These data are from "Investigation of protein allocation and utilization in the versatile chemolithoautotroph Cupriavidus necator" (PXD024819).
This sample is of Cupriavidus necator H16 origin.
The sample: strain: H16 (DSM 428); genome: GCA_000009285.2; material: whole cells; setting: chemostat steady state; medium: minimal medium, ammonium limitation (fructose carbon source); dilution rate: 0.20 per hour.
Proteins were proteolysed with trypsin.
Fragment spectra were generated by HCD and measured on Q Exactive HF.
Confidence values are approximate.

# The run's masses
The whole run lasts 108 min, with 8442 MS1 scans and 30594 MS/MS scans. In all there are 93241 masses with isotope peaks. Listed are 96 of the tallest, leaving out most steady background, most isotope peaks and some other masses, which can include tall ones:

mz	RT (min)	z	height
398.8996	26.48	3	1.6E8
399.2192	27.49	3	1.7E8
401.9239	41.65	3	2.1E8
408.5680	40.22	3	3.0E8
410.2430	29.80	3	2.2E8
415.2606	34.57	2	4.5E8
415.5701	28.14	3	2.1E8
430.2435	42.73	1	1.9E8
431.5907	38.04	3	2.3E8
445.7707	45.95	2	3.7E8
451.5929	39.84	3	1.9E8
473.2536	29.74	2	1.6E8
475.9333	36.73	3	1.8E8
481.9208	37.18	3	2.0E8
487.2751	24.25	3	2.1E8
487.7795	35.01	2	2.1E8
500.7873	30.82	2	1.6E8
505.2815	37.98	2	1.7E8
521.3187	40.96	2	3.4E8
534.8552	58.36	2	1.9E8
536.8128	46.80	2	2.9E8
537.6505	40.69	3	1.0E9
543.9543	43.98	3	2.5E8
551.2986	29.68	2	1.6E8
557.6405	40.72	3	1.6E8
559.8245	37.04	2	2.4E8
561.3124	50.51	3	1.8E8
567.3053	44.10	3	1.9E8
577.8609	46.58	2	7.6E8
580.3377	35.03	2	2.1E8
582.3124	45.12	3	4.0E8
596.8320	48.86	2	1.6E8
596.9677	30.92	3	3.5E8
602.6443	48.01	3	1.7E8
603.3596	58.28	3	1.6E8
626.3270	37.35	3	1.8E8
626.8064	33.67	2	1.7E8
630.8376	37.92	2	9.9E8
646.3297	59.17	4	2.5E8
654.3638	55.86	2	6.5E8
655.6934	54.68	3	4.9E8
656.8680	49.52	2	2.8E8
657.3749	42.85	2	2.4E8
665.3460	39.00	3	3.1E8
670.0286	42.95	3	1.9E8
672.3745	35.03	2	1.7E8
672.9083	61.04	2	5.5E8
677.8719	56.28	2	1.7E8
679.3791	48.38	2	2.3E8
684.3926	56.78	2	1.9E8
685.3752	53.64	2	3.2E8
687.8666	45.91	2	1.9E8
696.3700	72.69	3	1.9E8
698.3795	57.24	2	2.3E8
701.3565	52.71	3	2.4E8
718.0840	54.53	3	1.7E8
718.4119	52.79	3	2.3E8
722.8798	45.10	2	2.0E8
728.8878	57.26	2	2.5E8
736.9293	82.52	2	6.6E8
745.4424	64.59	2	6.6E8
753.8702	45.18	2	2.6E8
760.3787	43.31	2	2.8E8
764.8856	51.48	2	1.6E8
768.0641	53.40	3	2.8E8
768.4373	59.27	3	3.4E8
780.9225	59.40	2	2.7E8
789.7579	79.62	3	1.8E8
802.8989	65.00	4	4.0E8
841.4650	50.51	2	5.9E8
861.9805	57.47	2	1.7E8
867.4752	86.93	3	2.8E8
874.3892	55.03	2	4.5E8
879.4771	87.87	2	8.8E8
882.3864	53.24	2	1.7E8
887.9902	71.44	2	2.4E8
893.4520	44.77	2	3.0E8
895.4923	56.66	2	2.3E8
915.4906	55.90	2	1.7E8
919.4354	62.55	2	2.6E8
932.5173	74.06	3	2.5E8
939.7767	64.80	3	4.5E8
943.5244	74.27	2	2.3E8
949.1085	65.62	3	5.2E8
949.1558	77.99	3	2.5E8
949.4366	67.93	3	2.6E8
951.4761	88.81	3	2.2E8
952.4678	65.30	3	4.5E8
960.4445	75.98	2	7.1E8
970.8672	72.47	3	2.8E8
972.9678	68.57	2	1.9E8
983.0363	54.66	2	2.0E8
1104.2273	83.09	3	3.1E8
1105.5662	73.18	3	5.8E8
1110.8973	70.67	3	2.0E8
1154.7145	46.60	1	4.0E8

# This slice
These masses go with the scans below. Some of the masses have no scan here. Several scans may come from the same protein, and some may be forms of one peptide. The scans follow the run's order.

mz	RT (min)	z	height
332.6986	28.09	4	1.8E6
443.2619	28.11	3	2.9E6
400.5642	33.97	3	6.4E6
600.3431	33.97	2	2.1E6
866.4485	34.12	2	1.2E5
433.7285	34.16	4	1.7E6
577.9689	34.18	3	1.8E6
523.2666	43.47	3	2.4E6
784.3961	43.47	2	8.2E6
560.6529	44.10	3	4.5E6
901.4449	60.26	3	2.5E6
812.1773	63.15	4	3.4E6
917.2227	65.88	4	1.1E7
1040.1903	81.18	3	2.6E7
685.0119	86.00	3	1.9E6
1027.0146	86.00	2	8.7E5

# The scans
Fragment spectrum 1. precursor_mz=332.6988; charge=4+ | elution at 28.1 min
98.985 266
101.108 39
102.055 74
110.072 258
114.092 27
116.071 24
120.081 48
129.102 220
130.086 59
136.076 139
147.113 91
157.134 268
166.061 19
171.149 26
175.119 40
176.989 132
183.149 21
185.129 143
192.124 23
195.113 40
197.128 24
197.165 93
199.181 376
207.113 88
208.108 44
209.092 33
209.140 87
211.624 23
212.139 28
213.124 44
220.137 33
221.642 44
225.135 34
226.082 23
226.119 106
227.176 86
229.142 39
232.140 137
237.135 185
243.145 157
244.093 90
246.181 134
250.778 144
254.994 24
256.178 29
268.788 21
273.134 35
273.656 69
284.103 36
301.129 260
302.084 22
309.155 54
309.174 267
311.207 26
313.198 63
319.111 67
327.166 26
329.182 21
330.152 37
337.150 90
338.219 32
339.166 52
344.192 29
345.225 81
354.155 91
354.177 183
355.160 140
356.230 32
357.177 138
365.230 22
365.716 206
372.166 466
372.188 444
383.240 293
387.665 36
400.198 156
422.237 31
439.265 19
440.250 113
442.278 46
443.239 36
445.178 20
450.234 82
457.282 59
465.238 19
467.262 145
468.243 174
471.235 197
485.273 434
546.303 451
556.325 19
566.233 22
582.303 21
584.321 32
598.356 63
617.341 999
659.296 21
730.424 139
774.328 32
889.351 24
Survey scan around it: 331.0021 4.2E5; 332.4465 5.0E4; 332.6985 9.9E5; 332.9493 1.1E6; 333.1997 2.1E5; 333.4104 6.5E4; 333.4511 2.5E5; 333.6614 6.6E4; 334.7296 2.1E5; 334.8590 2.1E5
Fragment matches: 101.108 = a1, 102.055 = immonium E, 110.072 = immonium H, 129.102 = y1-H2O, 130.086 = y1-NH3, 136.076 = immonium Y, 147.113 = y1, 157.134 = int IA-CO, 185.129 = int IA, 192.124 = y3++, 199.181 = int LI-CO, 209.140 = int HV-CO, 225.135 = b2-H2O, 226.082 = int NE-H2O, 226.119 = b2-NH3, 227.176 = int LI, 237.135 = int HV, 243.145 = b2, 244.093 = int NE, 246.181 = y2, 273.134 = int YH-CO, 273.656 = y4++, 301.129 = int YH, 309.174 = y5++, 339.166 = int NEL-H2O, 344.192 = a3, 354.177 = b3-H2O, 355.160 = b3-NH3, 357.177 = int NEL, 365.230 = y3-H2O, 365.716 = y6++, 372.166 = int AYH, 372.188 = b3, 383.240 = y3, 400.198 = int YHV, 467.262 = b4-H2O, 468.243 = b4-NH3, 471.235 = int AYHV, 485.273 = b4, 546.303 = y4, 598.356 = b5, 617.341 = y5, 730.424 = y6
Top hit: KNELIIAYHVK
Confidence in the match: very high
Runners-up: none close
From: NADH pyrophosphatase I of the Nudix family of hydrolases (H16_A2761, Q0K831)

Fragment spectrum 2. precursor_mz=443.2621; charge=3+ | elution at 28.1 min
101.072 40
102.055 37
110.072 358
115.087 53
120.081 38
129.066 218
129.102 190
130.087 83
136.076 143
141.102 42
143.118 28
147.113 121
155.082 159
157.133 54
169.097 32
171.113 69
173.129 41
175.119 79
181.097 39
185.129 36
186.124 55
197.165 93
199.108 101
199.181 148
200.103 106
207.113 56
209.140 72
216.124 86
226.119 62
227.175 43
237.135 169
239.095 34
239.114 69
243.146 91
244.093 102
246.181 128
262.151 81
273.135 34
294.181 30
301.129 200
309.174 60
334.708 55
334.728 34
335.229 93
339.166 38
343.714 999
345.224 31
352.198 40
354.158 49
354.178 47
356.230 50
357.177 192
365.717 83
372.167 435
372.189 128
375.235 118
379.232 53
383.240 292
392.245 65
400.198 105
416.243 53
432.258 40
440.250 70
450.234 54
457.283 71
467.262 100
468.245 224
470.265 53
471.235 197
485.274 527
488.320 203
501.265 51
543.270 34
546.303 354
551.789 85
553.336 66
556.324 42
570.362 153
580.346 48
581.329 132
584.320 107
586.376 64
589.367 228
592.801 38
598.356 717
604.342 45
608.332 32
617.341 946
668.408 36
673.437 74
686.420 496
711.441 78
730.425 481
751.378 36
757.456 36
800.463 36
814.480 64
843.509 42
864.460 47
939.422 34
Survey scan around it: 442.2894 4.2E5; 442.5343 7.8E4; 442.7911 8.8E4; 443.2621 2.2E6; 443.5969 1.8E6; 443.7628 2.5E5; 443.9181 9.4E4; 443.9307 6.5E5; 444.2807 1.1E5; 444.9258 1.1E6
Same neutral mass as scan 1, in a different charge state and at about the same time. The peaks in common include scan 1's y1, y2, y3, y4, y5, y5++, y6 and y6++.
Fragment matches: 102.055 = immonium E, 110.072 = immonium H, 129.102 = y1-H2O, 130.087 = y1-NH3, 136.076 = immonium Y, 147.113 = y1, 157.133 = int IA-CO, 185.129 = int IA, 199.181 = int LI-CO, 209.140 = int HV-CO, 226.119 = b2-NH3, 227.175 = int LI, 237.135 = int HV, 243.146 = b2, 244.093 = int NE, 246.181 = y2, 273.135 = int YH-CO, 301.129 = int YH, 309.174 = y5++, 339.166 = int NEL-H2O, 354.178 = b3-H2O, 357.177 = int NEL, 365.717 = y6++, 372.167 = int AYH, 372.189 = b3, 383.240 = y3, 400.198 = int YHV, 467.262 = b4-H2O, 468.245 = b4-NH3, 470.265 = int NELI, 471.235 = int AYHV, 485.274 = b4, 546.303 = y4, 570.362 = a5, 580.346 = b5-H2O, 581.329 = b5-NH3, 598.356 = b5, 617.341 = y5, 711.441 = b6, 730.425 = y6, 843.509 = y7
Top hit: KNELIIAYHVK
Confidence in the match: very high
Runners-up: none close
From: NADH pyrophosphatase I of the Nudix family of hydrolases (H16_A2761, Q0K831)

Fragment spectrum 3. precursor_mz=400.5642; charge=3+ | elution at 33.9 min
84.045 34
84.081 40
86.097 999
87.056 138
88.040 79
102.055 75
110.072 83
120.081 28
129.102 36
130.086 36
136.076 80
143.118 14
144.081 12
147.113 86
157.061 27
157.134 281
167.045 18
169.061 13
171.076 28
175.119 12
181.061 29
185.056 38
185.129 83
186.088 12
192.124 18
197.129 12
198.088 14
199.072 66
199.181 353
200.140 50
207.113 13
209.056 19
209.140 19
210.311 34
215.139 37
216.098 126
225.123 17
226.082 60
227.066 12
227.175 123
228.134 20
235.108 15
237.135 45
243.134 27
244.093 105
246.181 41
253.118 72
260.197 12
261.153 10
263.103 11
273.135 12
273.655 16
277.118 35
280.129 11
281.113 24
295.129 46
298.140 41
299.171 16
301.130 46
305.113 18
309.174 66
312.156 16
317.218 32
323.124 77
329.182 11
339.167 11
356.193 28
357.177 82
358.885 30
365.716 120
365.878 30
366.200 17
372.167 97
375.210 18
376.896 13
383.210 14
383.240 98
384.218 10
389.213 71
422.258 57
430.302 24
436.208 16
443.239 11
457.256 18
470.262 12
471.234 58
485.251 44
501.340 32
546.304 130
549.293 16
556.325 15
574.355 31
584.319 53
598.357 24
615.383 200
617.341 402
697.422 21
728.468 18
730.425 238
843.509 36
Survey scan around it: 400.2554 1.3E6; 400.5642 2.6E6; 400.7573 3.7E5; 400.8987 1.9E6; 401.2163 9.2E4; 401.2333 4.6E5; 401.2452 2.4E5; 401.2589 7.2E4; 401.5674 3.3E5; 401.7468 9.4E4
Against scan 2, the neutral mass is about 128.09 Da lighter. Shared peaks include scan 2's y2, y3, y4, y5, y5++, y6, y6++ and y7. Moved by the same mass: that scan's b3 to 244.093 (b2 here), b4 to 357.177 (b3 here), b5 to 470.262 (b4 here).
Fragment matches: 84.045 = immonium E-H2O, 84.081 = immonium K-NH3, 86.097 = immonium L/I, 87.056 = a1, 102.055 = immonium E, 110.072 = immonium H, 129.102 = y1-H2O, 130.086 = y1-NH3, 136.076 = immonium Y, 147.113 = y1, 192.124 = y3++, 199.181 = int LI-CO, 207.113 = int AY-CO, 209.140 = int HV-CO, 215.139 = int EL-CO, 216.098 = a2, 225.123 = int EL-H2O, 226.082 = b2-H2O, 227.066 = b2-NH3, 227.175 = int LI, 235.108 = int AY, 237.135 = int HV, 243.134 = int EL, 244.093 = b2, 246.181 = y2, 273.135 = int YH-CO, 273.655 = y4++, 301.130 = int YH, 309.174 = y5++, 329.182 = a3, 339.167 = b3-H2O, 357.177 = b3, 365.716 = y6++, 372.167 = int AYH, 383.240 = y3, 422.258 = y7++, 470.262 = b4, 471.234 = int AYHV, 485.251 = int IAYH, 546.304 = y4, 617.341 = y5, 730.425 = y6, 843.509 = y7
Top hit: NELIIAYHVK
Confidence in the match: very high
Runners-up: none close
From: NADH pyrophosphatase I of the Nudix family of hydrolases (H16_A2761, Q0K831)
Probable co-eluting peptide: ALNALGIK (2+, m/z 400.26): 185.129 = b2, 260.197 = y2, 299.171 = b3, 317.218 = y3, 430.302 = y4, 501.340 = y5, 615.383 = y6, 728.468 = y7

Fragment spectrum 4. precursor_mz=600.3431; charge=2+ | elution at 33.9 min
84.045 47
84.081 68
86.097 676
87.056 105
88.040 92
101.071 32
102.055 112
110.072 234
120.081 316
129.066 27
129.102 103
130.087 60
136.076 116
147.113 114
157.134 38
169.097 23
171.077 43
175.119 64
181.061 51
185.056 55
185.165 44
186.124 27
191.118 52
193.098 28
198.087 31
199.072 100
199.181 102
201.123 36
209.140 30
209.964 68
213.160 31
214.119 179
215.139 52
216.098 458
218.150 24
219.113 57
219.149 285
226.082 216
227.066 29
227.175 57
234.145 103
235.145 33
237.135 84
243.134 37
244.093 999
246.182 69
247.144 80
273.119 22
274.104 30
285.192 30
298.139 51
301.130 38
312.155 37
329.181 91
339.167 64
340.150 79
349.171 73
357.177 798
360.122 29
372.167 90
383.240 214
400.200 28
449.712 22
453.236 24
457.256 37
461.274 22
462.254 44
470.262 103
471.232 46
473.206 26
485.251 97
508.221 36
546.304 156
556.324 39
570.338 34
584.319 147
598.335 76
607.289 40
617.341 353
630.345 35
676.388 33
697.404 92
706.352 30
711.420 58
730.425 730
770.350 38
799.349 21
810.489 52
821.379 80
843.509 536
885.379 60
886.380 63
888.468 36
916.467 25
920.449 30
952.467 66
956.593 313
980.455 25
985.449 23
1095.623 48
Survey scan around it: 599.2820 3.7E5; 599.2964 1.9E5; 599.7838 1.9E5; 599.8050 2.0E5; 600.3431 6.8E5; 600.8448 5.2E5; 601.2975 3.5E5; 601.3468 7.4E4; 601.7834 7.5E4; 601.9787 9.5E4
The same neutral mass as scan 3, at another charge and at about the same time. Recurring here: scan 3's b4, y1, y2, y3, y4, y5, y6 and y7.
Fragment matches: 84.045 = immonium E-H2O, 84.081 = immonium K-NH3, 86.097 = immonium L/I, 87.056 = a1, 102.055 = immonium E, 110.072 = immonium H, 129.102 = y1-H2O, 130.087 = y1-NH3, 136.076 = immonium Y, 147.113 = y1, 199.181 = int LI-CO, 209.140 = int HV-CO, 215.139 = int EL-CO, 216.098 = a2, 226.082 = b2-H2O, 227.066 = b2-NH3, 227.175 = int LI, 237.135 = int HV, 243.134 = int EL, 244.093 = b2, 246.182 = y2, 301.130 = int YH, 329.181 = a3, 339.167 = b3-H2O, 340.150 = b3-NH3, 357.177 = b3, 372.167 = int AYH, 383.240 = y3, 400.200 = int YHV, 453.236 = b4-NH3, 461.274 = int IIAY, 470.262 = b4, 471.232 = int AYHV, 485.251 = int IAYH, 546.304 = y4, 617.341 = y5, 730.425 = y6, 843.509 = y7, 956.593 = y8
Top hit: NELIIAYHVK
Confidence in the match: very high
Runners-up: none close
From: NADH pyrophosphatase I of the Nudix family of hydrolases (H16_A2761, Q0K831)

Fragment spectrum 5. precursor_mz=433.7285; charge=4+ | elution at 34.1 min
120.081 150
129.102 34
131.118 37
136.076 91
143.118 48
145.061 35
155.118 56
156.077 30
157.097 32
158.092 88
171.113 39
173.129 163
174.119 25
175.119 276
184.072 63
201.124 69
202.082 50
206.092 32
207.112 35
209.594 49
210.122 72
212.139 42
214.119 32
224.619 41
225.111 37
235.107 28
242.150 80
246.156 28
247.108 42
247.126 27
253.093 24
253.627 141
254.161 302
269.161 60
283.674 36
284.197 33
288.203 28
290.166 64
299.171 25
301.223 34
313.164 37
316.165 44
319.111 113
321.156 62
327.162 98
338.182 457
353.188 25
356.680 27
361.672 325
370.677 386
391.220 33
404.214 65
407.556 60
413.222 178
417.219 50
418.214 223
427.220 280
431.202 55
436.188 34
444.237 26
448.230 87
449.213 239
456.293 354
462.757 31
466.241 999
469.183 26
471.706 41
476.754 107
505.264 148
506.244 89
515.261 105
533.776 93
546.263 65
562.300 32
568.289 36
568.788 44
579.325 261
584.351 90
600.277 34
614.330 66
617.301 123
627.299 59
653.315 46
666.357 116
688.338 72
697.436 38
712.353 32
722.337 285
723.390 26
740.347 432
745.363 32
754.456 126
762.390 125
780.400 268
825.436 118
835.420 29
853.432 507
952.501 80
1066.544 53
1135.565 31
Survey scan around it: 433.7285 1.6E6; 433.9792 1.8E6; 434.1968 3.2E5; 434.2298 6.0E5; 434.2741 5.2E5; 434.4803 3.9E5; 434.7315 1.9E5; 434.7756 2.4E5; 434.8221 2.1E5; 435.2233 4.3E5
Fragment matches: 120.081 = immonium F, 129.102 = int VG-CO, 136.076 = immonium Y, 145.061 = int GS, 157.097 = int VG, 158.092 = y1-NH3, 173.129 = int SL-CO, 175.119 = y1, 184.072 = int GGS-H2O, 201.124 = int SL, 202.082 = int GGS, 207.112 = int FS-CO, 214.119 = int VGG, 225.111 = y3-NH3++, 235.107 = int FS, 242.150 = int LQ, 253.093 = int HD, 253.627 = b4++, 254.161 = b2, 290.166 = y4++, 321.156 = y2-NH3, 327.162 = b5++, 338.182 = y2, 353.188 = y6-H2O++, 361.672 = b6-H2O++, 370.677 = b6++, 391.220 = b3, 418.214 = b7-H2O++, 427.220 = b7++, 448.230 = y3-H2O, 449.213 = y3-NH3, 466.241 = y3, 476.754 = b8++, 505.264 = b9++, 506.244 = b4, 533.776 = b10++, 562.300 = y4-NH3, 568.289 = b11-H2O++, 568.788 = b11-H2O++ iso1, 579.325 = y4, 653.315 = b5, 666.357 = y5, 712.353 = a6, 722.337 = b6-H2O, 740.347 = b6, 762.390 = y7-H2O, 780.400 = y7, 825.436 = a7, 835.420 = b7-H2O, 853.432 = b7, 952.501 = b8, 1066.544 = b10, 1135.565 = b11-H2O
Top hit: RPHDFSLVGGSLQYR
Confidence in the match: very high
Runners-up: none close
From: NADH pyrophosphatase I of the Nudix family of hydrolases (H16_A2761, Q0K831)

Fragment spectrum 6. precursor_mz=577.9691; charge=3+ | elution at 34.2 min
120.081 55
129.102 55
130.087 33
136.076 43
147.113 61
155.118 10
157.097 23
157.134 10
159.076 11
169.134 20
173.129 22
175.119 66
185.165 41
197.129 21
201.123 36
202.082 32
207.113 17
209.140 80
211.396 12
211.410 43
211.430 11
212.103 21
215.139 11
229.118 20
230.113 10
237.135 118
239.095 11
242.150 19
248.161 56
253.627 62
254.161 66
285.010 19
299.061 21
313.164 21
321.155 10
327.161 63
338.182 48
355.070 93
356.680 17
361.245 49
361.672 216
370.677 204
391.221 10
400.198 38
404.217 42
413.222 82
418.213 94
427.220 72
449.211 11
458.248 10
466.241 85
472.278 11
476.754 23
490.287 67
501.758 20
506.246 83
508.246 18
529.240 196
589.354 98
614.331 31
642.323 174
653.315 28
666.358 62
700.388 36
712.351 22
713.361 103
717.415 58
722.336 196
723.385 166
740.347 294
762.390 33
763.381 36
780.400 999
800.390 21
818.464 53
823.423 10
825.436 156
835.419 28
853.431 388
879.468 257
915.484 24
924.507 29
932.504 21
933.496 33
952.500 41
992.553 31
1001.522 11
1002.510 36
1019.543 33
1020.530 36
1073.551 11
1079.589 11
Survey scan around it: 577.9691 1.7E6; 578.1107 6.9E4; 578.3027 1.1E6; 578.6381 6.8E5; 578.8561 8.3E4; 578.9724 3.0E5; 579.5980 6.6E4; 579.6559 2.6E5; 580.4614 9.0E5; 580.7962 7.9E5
The same neutral mass as scan 5, in a different charge state and at about the same time. Shared peaks include that scan's b7++, b8, b8++, y1, y2, y3, y5 and y7.
Fragment matches: 120.081 = immonium F, 129.102 = int VG-CO, 136.076 = immonium Y, 157.097 = int VG, 173.129 = int SL-CO, 175.119 = y1, 201.123 = int SL, 202.082 = int GGS, 237.135 = b2-NH3, 242.150 = int LQ, 253.627 = b4++, 254.161 = b2, 321.155 = y2-NH3, 327.161 = b5++, 338.182 = y2, 361.672 = b6-H2O++, 370.677 = b6++, 391.221 = b3, 418.213 = b7-H2O++, 427.220 = b7++, 449.211 = y3-NH3, 466.241 = y3, 476.754 = b8++, 506.246 = b4, 653.315 = b5, 666.358 = y5, 712.351 = a6, 722.336 = b6-H2O, 723.385 = y6, 740.347 = b6, 762.390 = y7-H2O, 763.381 = y7-NH3, 780.400 = y7, 825.436 = a7, 835.419 = b7-H2O, 853.431 = b7, 879.468 = y8, 924.507 = a8, 952.500 = b8, 992.553 = y9, 1079.589 = y10
Top hit: RPHDFSLVGGSLQYR
Confidence in the match: very high
Runners-up: none close
From: NADH pyrophosphatase I of the Nudix family of hydrolases (H16_A2761, Q0K831)

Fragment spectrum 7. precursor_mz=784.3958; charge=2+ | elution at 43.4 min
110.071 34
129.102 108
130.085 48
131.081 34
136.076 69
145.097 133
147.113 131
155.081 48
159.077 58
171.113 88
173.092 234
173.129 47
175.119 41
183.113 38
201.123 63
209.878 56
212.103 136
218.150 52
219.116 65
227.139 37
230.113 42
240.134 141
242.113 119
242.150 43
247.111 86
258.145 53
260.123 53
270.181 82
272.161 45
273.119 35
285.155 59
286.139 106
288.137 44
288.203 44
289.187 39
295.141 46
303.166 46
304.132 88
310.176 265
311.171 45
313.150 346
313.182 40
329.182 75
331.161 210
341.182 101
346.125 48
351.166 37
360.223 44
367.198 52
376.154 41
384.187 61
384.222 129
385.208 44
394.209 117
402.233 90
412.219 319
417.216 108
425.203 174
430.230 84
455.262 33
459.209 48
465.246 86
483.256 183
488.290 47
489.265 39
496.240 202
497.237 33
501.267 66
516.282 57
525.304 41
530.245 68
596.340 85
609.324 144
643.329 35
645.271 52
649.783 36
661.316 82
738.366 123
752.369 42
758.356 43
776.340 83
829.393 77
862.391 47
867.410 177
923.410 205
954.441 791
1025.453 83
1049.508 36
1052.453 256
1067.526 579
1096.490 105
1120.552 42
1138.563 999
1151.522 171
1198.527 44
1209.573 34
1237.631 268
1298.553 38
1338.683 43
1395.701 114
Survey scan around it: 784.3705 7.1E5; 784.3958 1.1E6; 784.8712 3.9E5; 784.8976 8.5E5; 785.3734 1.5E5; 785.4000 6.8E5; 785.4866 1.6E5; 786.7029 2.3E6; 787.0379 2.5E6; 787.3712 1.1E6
Fragment matches: 129.102 = y1-H2O, 130.085 = y1-NH3, 131.081 = int TG-CO, 136.076 = immonium Y, 145.097 = a2, 147.113 = y1, 155.081 = b2-H2O, 159.077 = int TG, 173.092 = b2, 173.129 = int TV-CO, 183.113 = int TV-H2O, 201.123 = int TV, 212.103 = b3-H2O, 230.113 = b3, 240.134 = int GTV-H2O, 242.113 = int TGT-H2O, 258.145 = int GTV, 260.123 = int TGT, 272.161 = int TVA, 303.166 = a4, 310.176 = y2, 313.150 = b4-H2O, 329.182 = int GTVA, 331.161 = b4, 346.125 = int SEE, 402.233 = a5, 412.219 = b5-H2O, 425.203 = y3, 430.230 = b5, 459.209 = int LSEE, 483.256 = b6-H2O, 496.240 = y4, 501.267 = b6, 596.340 = b7-H2O, 609.324 = y5, 738.366 = y6, 867.410 = y7, 954.441 = y8, 1049.508 = y9-H2O, 1067.526 = y9, 1120.552 = y10-H2O, 1138.563 = y10, 1237.631 = y11, 1338.683 = y12, 1395.701 = y13
Top hit: ATGTVALSEELADYK
Confidence in the match: very high
Runners-up: none close
From: NADH pyrophosphatase I of the Nudix family of hydrolases (H16_A2761, Q0K831)
Probable co-eluting peptide: IGVM(ox)VEFDGDEAAAK (2+, m/z 784.37): 171.113 = b2, 218.150 = y2, 270.181 = b3, 289.187 = y3, 360.223 = y4, 417.216 = b4, 489.265 = y5, 516.282 = b5, 661.316 = y7, 776.340 = y8, 923.410 = y9, 1052.453 = y10, 1151.522 = y11, 1298.553 = y12

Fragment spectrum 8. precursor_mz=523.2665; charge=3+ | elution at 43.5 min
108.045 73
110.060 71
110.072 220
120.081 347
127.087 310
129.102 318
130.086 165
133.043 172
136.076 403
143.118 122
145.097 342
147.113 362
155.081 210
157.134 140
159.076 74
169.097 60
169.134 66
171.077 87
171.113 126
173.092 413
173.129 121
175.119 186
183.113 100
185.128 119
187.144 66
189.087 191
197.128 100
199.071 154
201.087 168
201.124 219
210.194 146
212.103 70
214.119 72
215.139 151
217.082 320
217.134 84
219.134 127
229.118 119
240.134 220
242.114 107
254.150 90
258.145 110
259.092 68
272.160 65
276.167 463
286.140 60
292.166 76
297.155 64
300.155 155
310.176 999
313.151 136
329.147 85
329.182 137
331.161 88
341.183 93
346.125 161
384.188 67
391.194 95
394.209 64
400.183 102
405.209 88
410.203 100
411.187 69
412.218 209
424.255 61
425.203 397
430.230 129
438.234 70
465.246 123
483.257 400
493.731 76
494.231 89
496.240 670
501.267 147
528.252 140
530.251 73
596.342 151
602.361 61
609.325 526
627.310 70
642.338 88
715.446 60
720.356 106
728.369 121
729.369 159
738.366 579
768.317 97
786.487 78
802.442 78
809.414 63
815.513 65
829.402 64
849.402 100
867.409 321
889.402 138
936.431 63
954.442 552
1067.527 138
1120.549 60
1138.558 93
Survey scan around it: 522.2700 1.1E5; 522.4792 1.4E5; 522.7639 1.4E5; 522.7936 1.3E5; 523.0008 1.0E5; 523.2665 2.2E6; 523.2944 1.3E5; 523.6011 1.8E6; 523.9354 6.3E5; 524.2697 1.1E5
Same neutral mass as scan 7, at another charge and at about the same time. The peaks in common include that scan's y3, y4, y5, y6, y7, y8, y9 and y10.
Fragment matches: 129.102 = y1-H2O, 130.086 = y1-NH3, 136.076 = immonium Y, 143.118 = int VA-CO, 145.097 = a2, 147.113 = y1, 155.081 = b2-H2O, 157.134 = int AL-CO, 159.076 = int TG, 171.113 = int VA, 173.092 = b2, 173.129 = int TV-CO, 183.113 = int TV-H2O, 185.128 = int AL, 189.087 = int SE-CO, 199.071 = int SE-H2O, 201.124 = int TV, 212.103 = b3-H2O, 217.082 = int SE, 240.134 = int GTV-H2O, 254.150 = int TVA-H2O, 258.145 = int GTV, 259.092 = int EE, 272.160 = int TVA, 292.166 = y2-H2O, 300.155 = int LAD, 310.176 = y2, 313.151 = b4-H2O, 329.182 = int GTVA, 331.161 = b4, 346.125 = int SEE, 412.218 = b5-H2O, 425.203 = y3, 430.230 = b5, 483.257 = b6-H2O, 496.240 = y4, 501.267 = b6, 596.342 = b7-H2O, 609.325 = y5, 720.356 = y6-H2O, 738.366 = y6, 849.402 = y7-H2O, 867.409 = y7, 936.431 = y8-H2O, 954.442 = y8, 1067.527 = y9, 1120.549 = y10-H2O, 1138.558 = y10
Top hit: ATGTVALSEELADYK
Confidence in the match: very high
Runners-up: none close
From: NADH pyrophosphatase I of the Nudix family of hydrolases (H16_A2761, Q0K831)

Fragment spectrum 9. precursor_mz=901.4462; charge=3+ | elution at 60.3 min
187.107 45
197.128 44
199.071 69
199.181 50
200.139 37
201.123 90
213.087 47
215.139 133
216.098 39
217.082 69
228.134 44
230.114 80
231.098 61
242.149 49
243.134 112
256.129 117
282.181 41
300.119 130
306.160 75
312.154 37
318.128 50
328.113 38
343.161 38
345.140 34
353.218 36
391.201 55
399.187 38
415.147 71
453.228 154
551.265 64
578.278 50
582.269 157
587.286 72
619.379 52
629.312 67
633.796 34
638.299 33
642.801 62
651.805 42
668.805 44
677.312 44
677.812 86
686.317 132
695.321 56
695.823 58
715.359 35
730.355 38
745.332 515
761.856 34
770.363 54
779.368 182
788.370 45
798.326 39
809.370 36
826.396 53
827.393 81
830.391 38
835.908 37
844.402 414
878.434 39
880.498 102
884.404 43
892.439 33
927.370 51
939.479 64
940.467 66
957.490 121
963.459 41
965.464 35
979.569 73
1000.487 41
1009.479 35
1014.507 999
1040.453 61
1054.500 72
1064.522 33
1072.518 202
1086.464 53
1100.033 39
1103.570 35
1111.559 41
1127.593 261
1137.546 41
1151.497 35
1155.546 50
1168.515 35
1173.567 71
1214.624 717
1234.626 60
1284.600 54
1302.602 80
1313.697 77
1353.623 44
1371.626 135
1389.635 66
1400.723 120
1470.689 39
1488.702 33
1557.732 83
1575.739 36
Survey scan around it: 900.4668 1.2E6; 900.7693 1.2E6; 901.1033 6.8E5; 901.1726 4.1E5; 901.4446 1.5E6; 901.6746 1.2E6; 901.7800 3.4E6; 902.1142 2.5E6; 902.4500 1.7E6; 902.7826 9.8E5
Fragment matches: 187.107 = int SV, 199.071 = int DT-H2O, 200.139 = int NL-CO, 201.123 = int SL, 213.087 = int ET-H2O, 215.139 = a2, 216.098 = int TN, 217.082 = int DT, 228.134 = int NL, 231.098 = int ET, 243.134 = b2, 300.119 = int TES-H2O, 306.160 = y2, 318.128 = int TES, 343.161 = int NLD, 345.140 = int ETN, 353.218 = b3-H2O, 453.228 = y3, 578.278 = b10-H2O++, 582.269 = y4, 587.286 = b10++, 629.312 = b5, 642.801 = b11-H2O++, 651.805 = b11++, 686.317 = b12-H2O++, 695.321 = b12++, 695.823 = b12++ iso1, 730.355 = b6, 745.332 = y5, 779.368 = b14-H2O++, 788.370 = b14++, 826.396 = b7-H2O, 835.908 = b15-H2O++, 844.402 = b7, 884.404 = y7-NH3, 939.479 = b8-H2O, 940.467 = b8-NH3, 957.490 = b8, 1014.507 = y8, 1054.500 = b9-H2O, 1072.518 = b9, 1127.593 = y9, 1155.546 = b10-H2O, 1173.567 = b10, 1214.624 = y10, 1284.600 = b11-H2O, 1302.602 = b11, 1313.697 = y11, 1371.626 = b12-H2O, 1389.635 = b12, 1400.723 = y12, 1470.689 = b13-H2O, 1488.702 = b13, 1557.732 = b14-H2O, 1575.739 = b14
Top hit: ELKEETNLDTESVSLIGVYEFMR
Confidence in the match: very high
Runners-up: none close
From: NADH pyrophosphatase I of the Nudix family of hydrolases (H16_A2761, Q0K831)

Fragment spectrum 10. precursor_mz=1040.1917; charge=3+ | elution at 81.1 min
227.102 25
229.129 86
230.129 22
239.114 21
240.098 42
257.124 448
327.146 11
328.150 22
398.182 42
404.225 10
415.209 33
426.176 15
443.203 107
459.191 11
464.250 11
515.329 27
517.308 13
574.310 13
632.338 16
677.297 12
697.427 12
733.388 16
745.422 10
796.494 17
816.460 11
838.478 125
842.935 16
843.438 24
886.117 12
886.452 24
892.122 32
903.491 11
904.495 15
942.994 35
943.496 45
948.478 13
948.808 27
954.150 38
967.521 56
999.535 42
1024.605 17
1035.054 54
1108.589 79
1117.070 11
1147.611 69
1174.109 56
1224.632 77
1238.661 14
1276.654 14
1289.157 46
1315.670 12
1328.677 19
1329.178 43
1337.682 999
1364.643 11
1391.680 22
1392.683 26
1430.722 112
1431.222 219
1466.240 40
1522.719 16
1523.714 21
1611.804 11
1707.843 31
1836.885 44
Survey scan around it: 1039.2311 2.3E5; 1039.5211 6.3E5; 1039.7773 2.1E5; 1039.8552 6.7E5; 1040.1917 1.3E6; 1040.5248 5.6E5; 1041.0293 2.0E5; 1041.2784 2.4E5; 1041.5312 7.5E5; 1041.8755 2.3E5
Fragment matches: 227.102 = int PE, 229.129 = a3, 239.114 = b3-H2O, 240.098 = b3-NH3, 257.124 = b3, 328.150 = int PET, 415.209 = a4, 426.176 = b4-NH3, 443.203 = b4, 459.191 = int PETM, 515.329 = y5, 677.297 = int PETMFA, 838.478 = y8, 842.935 = y15++, 843.438 = y15++ iso1, 942.994 = y17++, 943.496 = y17++ iso1, 954.150 = y25+++, 967.521 = y9, 999.535 = y18++, 1035.054 = y19++, 1108.589 = y20++, 1174.109 = y21++, 1224.632 = y22++, 1289.157 = y23++, 1328.677 = y24-H2O++, 1329.178 = y24-NH3++, 1337.682 = y24++, 1430.722 = y25++, 1431.222 = y25++ iso1, 1466.240 = y26++
Top hit: NAAWPETMFALVTGFLERDEPPELGVAR as its M+2 isotope
Confidence in the match: very high
Runners-up: none close
From: NADH pyrophosphatase I of the Nudix family of hydrolases (H16_A2761, Q0K831)

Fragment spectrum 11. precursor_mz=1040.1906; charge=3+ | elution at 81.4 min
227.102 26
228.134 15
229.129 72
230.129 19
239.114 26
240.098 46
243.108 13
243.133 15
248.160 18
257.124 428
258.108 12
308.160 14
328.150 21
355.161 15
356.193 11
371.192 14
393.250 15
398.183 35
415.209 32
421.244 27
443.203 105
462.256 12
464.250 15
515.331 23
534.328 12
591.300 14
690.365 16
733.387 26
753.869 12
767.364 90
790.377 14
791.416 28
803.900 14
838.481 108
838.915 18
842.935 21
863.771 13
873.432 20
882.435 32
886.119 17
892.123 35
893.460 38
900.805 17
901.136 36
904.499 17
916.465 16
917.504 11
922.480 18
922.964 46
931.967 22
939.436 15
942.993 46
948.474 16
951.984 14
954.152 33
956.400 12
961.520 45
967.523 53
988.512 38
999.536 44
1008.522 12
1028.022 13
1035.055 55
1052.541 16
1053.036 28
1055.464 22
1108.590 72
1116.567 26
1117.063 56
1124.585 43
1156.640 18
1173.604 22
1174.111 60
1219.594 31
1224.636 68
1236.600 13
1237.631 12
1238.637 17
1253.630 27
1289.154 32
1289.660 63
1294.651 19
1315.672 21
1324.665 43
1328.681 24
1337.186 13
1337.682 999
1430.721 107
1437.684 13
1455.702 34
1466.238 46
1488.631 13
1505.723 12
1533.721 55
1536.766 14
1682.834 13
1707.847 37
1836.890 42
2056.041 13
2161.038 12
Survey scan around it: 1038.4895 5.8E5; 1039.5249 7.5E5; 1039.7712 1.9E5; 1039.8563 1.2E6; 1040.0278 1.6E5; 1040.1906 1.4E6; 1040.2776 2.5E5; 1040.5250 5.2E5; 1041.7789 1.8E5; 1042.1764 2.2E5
Fragment matches: 227.102 = int PE, 228.134 = int GVA, 229.129 = a3, 239.114 = b3-H2O, 240.098 = b3-NH3, 243.133 = int LE, 257.124 = b3, 328.150 = int PET, 415.209 = a4, 443.203 = b4, 515.331 = y5, 838.481 = y8, 842.935 = y15++, 893.460 = y16++, 942.993 = y17++, 954.152 = y25+++, 967.523 = y9, 999.536 = y18++, 1035.055 = y19++, 1108.590 = y20++, 1174.111 = y21++, 1224.636 = y22++, 1289.154 = y23++, 1289.660 = y23++ iso1, 1328.681 = y24-H2O++, 1337.682 = y24++, 1430.721 = y25++, 1466.238 = y26++
Top hit: NAAWPETMFALVTGFLERDEPPELGVAR as its M+2 isotope
Confidence in the match: very high
Runners-up: none close
From: NADH pyrophosphatase I of the Nudix family of hydrolases (H16_A2761, Q0K831)

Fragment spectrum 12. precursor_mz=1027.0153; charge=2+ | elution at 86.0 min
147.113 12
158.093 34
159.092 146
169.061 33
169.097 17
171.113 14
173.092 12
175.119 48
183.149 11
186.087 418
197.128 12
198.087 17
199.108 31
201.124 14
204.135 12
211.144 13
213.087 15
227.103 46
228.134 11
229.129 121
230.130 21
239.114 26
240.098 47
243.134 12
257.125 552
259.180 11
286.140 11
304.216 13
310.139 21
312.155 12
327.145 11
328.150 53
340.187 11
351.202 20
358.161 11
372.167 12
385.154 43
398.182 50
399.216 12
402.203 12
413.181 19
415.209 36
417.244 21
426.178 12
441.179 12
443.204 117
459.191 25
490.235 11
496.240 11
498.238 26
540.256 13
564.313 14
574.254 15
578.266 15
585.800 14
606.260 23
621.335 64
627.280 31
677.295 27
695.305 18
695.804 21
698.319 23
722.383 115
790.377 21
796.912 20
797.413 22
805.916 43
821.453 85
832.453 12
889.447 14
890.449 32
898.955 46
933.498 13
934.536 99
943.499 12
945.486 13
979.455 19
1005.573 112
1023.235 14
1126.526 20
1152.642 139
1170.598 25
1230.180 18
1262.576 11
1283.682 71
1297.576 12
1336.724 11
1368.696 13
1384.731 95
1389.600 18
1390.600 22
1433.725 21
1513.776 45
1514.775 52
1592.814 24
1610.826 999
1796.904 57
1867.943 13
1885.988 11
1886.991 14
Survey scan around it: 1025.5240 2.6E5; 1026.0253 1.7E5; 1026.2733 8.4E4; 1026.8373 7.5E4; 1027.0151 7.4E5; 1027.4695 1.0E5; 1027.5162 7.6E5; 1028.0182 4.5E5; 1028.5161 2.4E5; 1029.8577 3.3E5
Fragment matches: 158.093 = a2, 159.092 = immonium W, 169.061 = b2-NH3, 175.119 = y1, 186.087 = b2, 199.108 = int PE-CO, 201.124 = int VT, 227.103 = int PE, 229.129 = a3, 239.114 = b3-H2O, 240.098 = b3-NH3, 243.134 = int LE, 257.125 = b3, 310.139 = int PET-H2O, 328.150 = int PET, 413.181 = int WPE, 415.209 = a4, 417.244 = y3, 426.178 = b4-NH3, 443.204 = b4, 459.191 = int PETM, 540.256 = b5, 564.313 = y4, 606.260 = int PETMF, 621.335 = y5, 677.295 = int PETMFA, 722.383 = y6, 796.912 = y14-H2O++, 797.413 = y14-H2O++ iso1, 805.916 = y14++, 821.453 = y7, 890.449 = y15-NH3++, 898.955 = y15++, 934.536 = y8, 1005.573 = y9, 1152.642 = y10, 1283.682 = y11, 1384.731 = y12, 1513.776 = y13, 1514.775 = y13 iso1, 1592.814 = y14-H2O, 1610.826 = y14, 1796.904 = y15, 1867.943 = y16
Top hit: NAAWPETMFALVTGFLER
Confidence in the match: very high
Runners-up: none close
From: NADH pyrophosphatase I of the Nudix family of hydrolases (H16_A2761, Q0K831)

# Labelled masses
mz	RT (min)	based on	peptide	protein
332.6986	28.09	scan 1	KNELIIAYHVK	NADH pyrophosphatase I of the Nudix family of hydrolases (Q0K831)
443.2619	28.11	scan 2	KNELIIAYHVK	NADH pyrophosphatase I of the Nudix family of hydrolases (Q0K831)
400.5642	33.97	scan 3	NELIIAYHVK	NADH pyrophosphatase I of the Nudix family of hydrolases (Q0K831)
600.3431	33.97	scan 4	NELIIAYHVK	NADH pyrophosphatase I of the Nudix family of hydrolases (Q0K831)
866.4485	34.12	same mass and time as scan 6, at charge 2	RPHDFSLVGGSLQYR	NADH pyrophosphatase I of the Nudix family of hydrolases (Q0K831)
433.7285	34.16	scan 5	RPHDFSLVGGSLQYR	NADH pyrophosphatase I of the Nudix family of hydrolases (Q0K831)
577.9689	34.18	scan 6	RPHDFSLVGGSLQYR	NADH pyrophosphatase I of the Nudix family of hydrolases (Q0K831)
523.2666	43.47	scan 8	ATGTVALSEELADYK	NADH pyrophosphatase I of the Nudix family of hydrolases (Q0K831)
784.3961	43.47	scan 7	ATGTVALSEELADYK	NADH pyrophosphatase I of the Nudix family of hydrolases (Q0K831)
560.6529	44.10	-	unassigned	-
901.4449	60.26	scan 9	ELKEETNLDTESVSLIGVYEFMR	NADH pyrophosphatase I of the Nudix family of hydrolases (Q0K831)
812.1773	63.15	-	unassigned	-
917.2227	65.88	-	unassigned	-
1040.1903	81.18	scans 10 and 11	NAAWPETMFALVTGFLERDEPPELGVAR as its M+2 isotope	NADH pyrophosphatase I of the Nudix family of hydrolases (Q0K831)
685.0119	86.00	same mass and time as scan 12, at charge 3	NAAWPETMFALVTGFLER	NADH pyrophosphatase I of the Nudix family of hydrolases (Q0K831)
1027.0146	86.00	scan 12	NAAWPETMFALVTGFLER	NADH pyrophosphatase I of the Nudix family of hydrolases (Q0K831)

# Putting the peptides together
- Scans 1, 2, 3, 4, 5, 6, 7, 8, 9, 10, 11 and 12: 7 peptides of NADH pyrophosphatase I of the Nudix family of hydrolases (H16_A2761, Q0K831). These scans cover residues 58-134 and 179-193 of its 194 residues.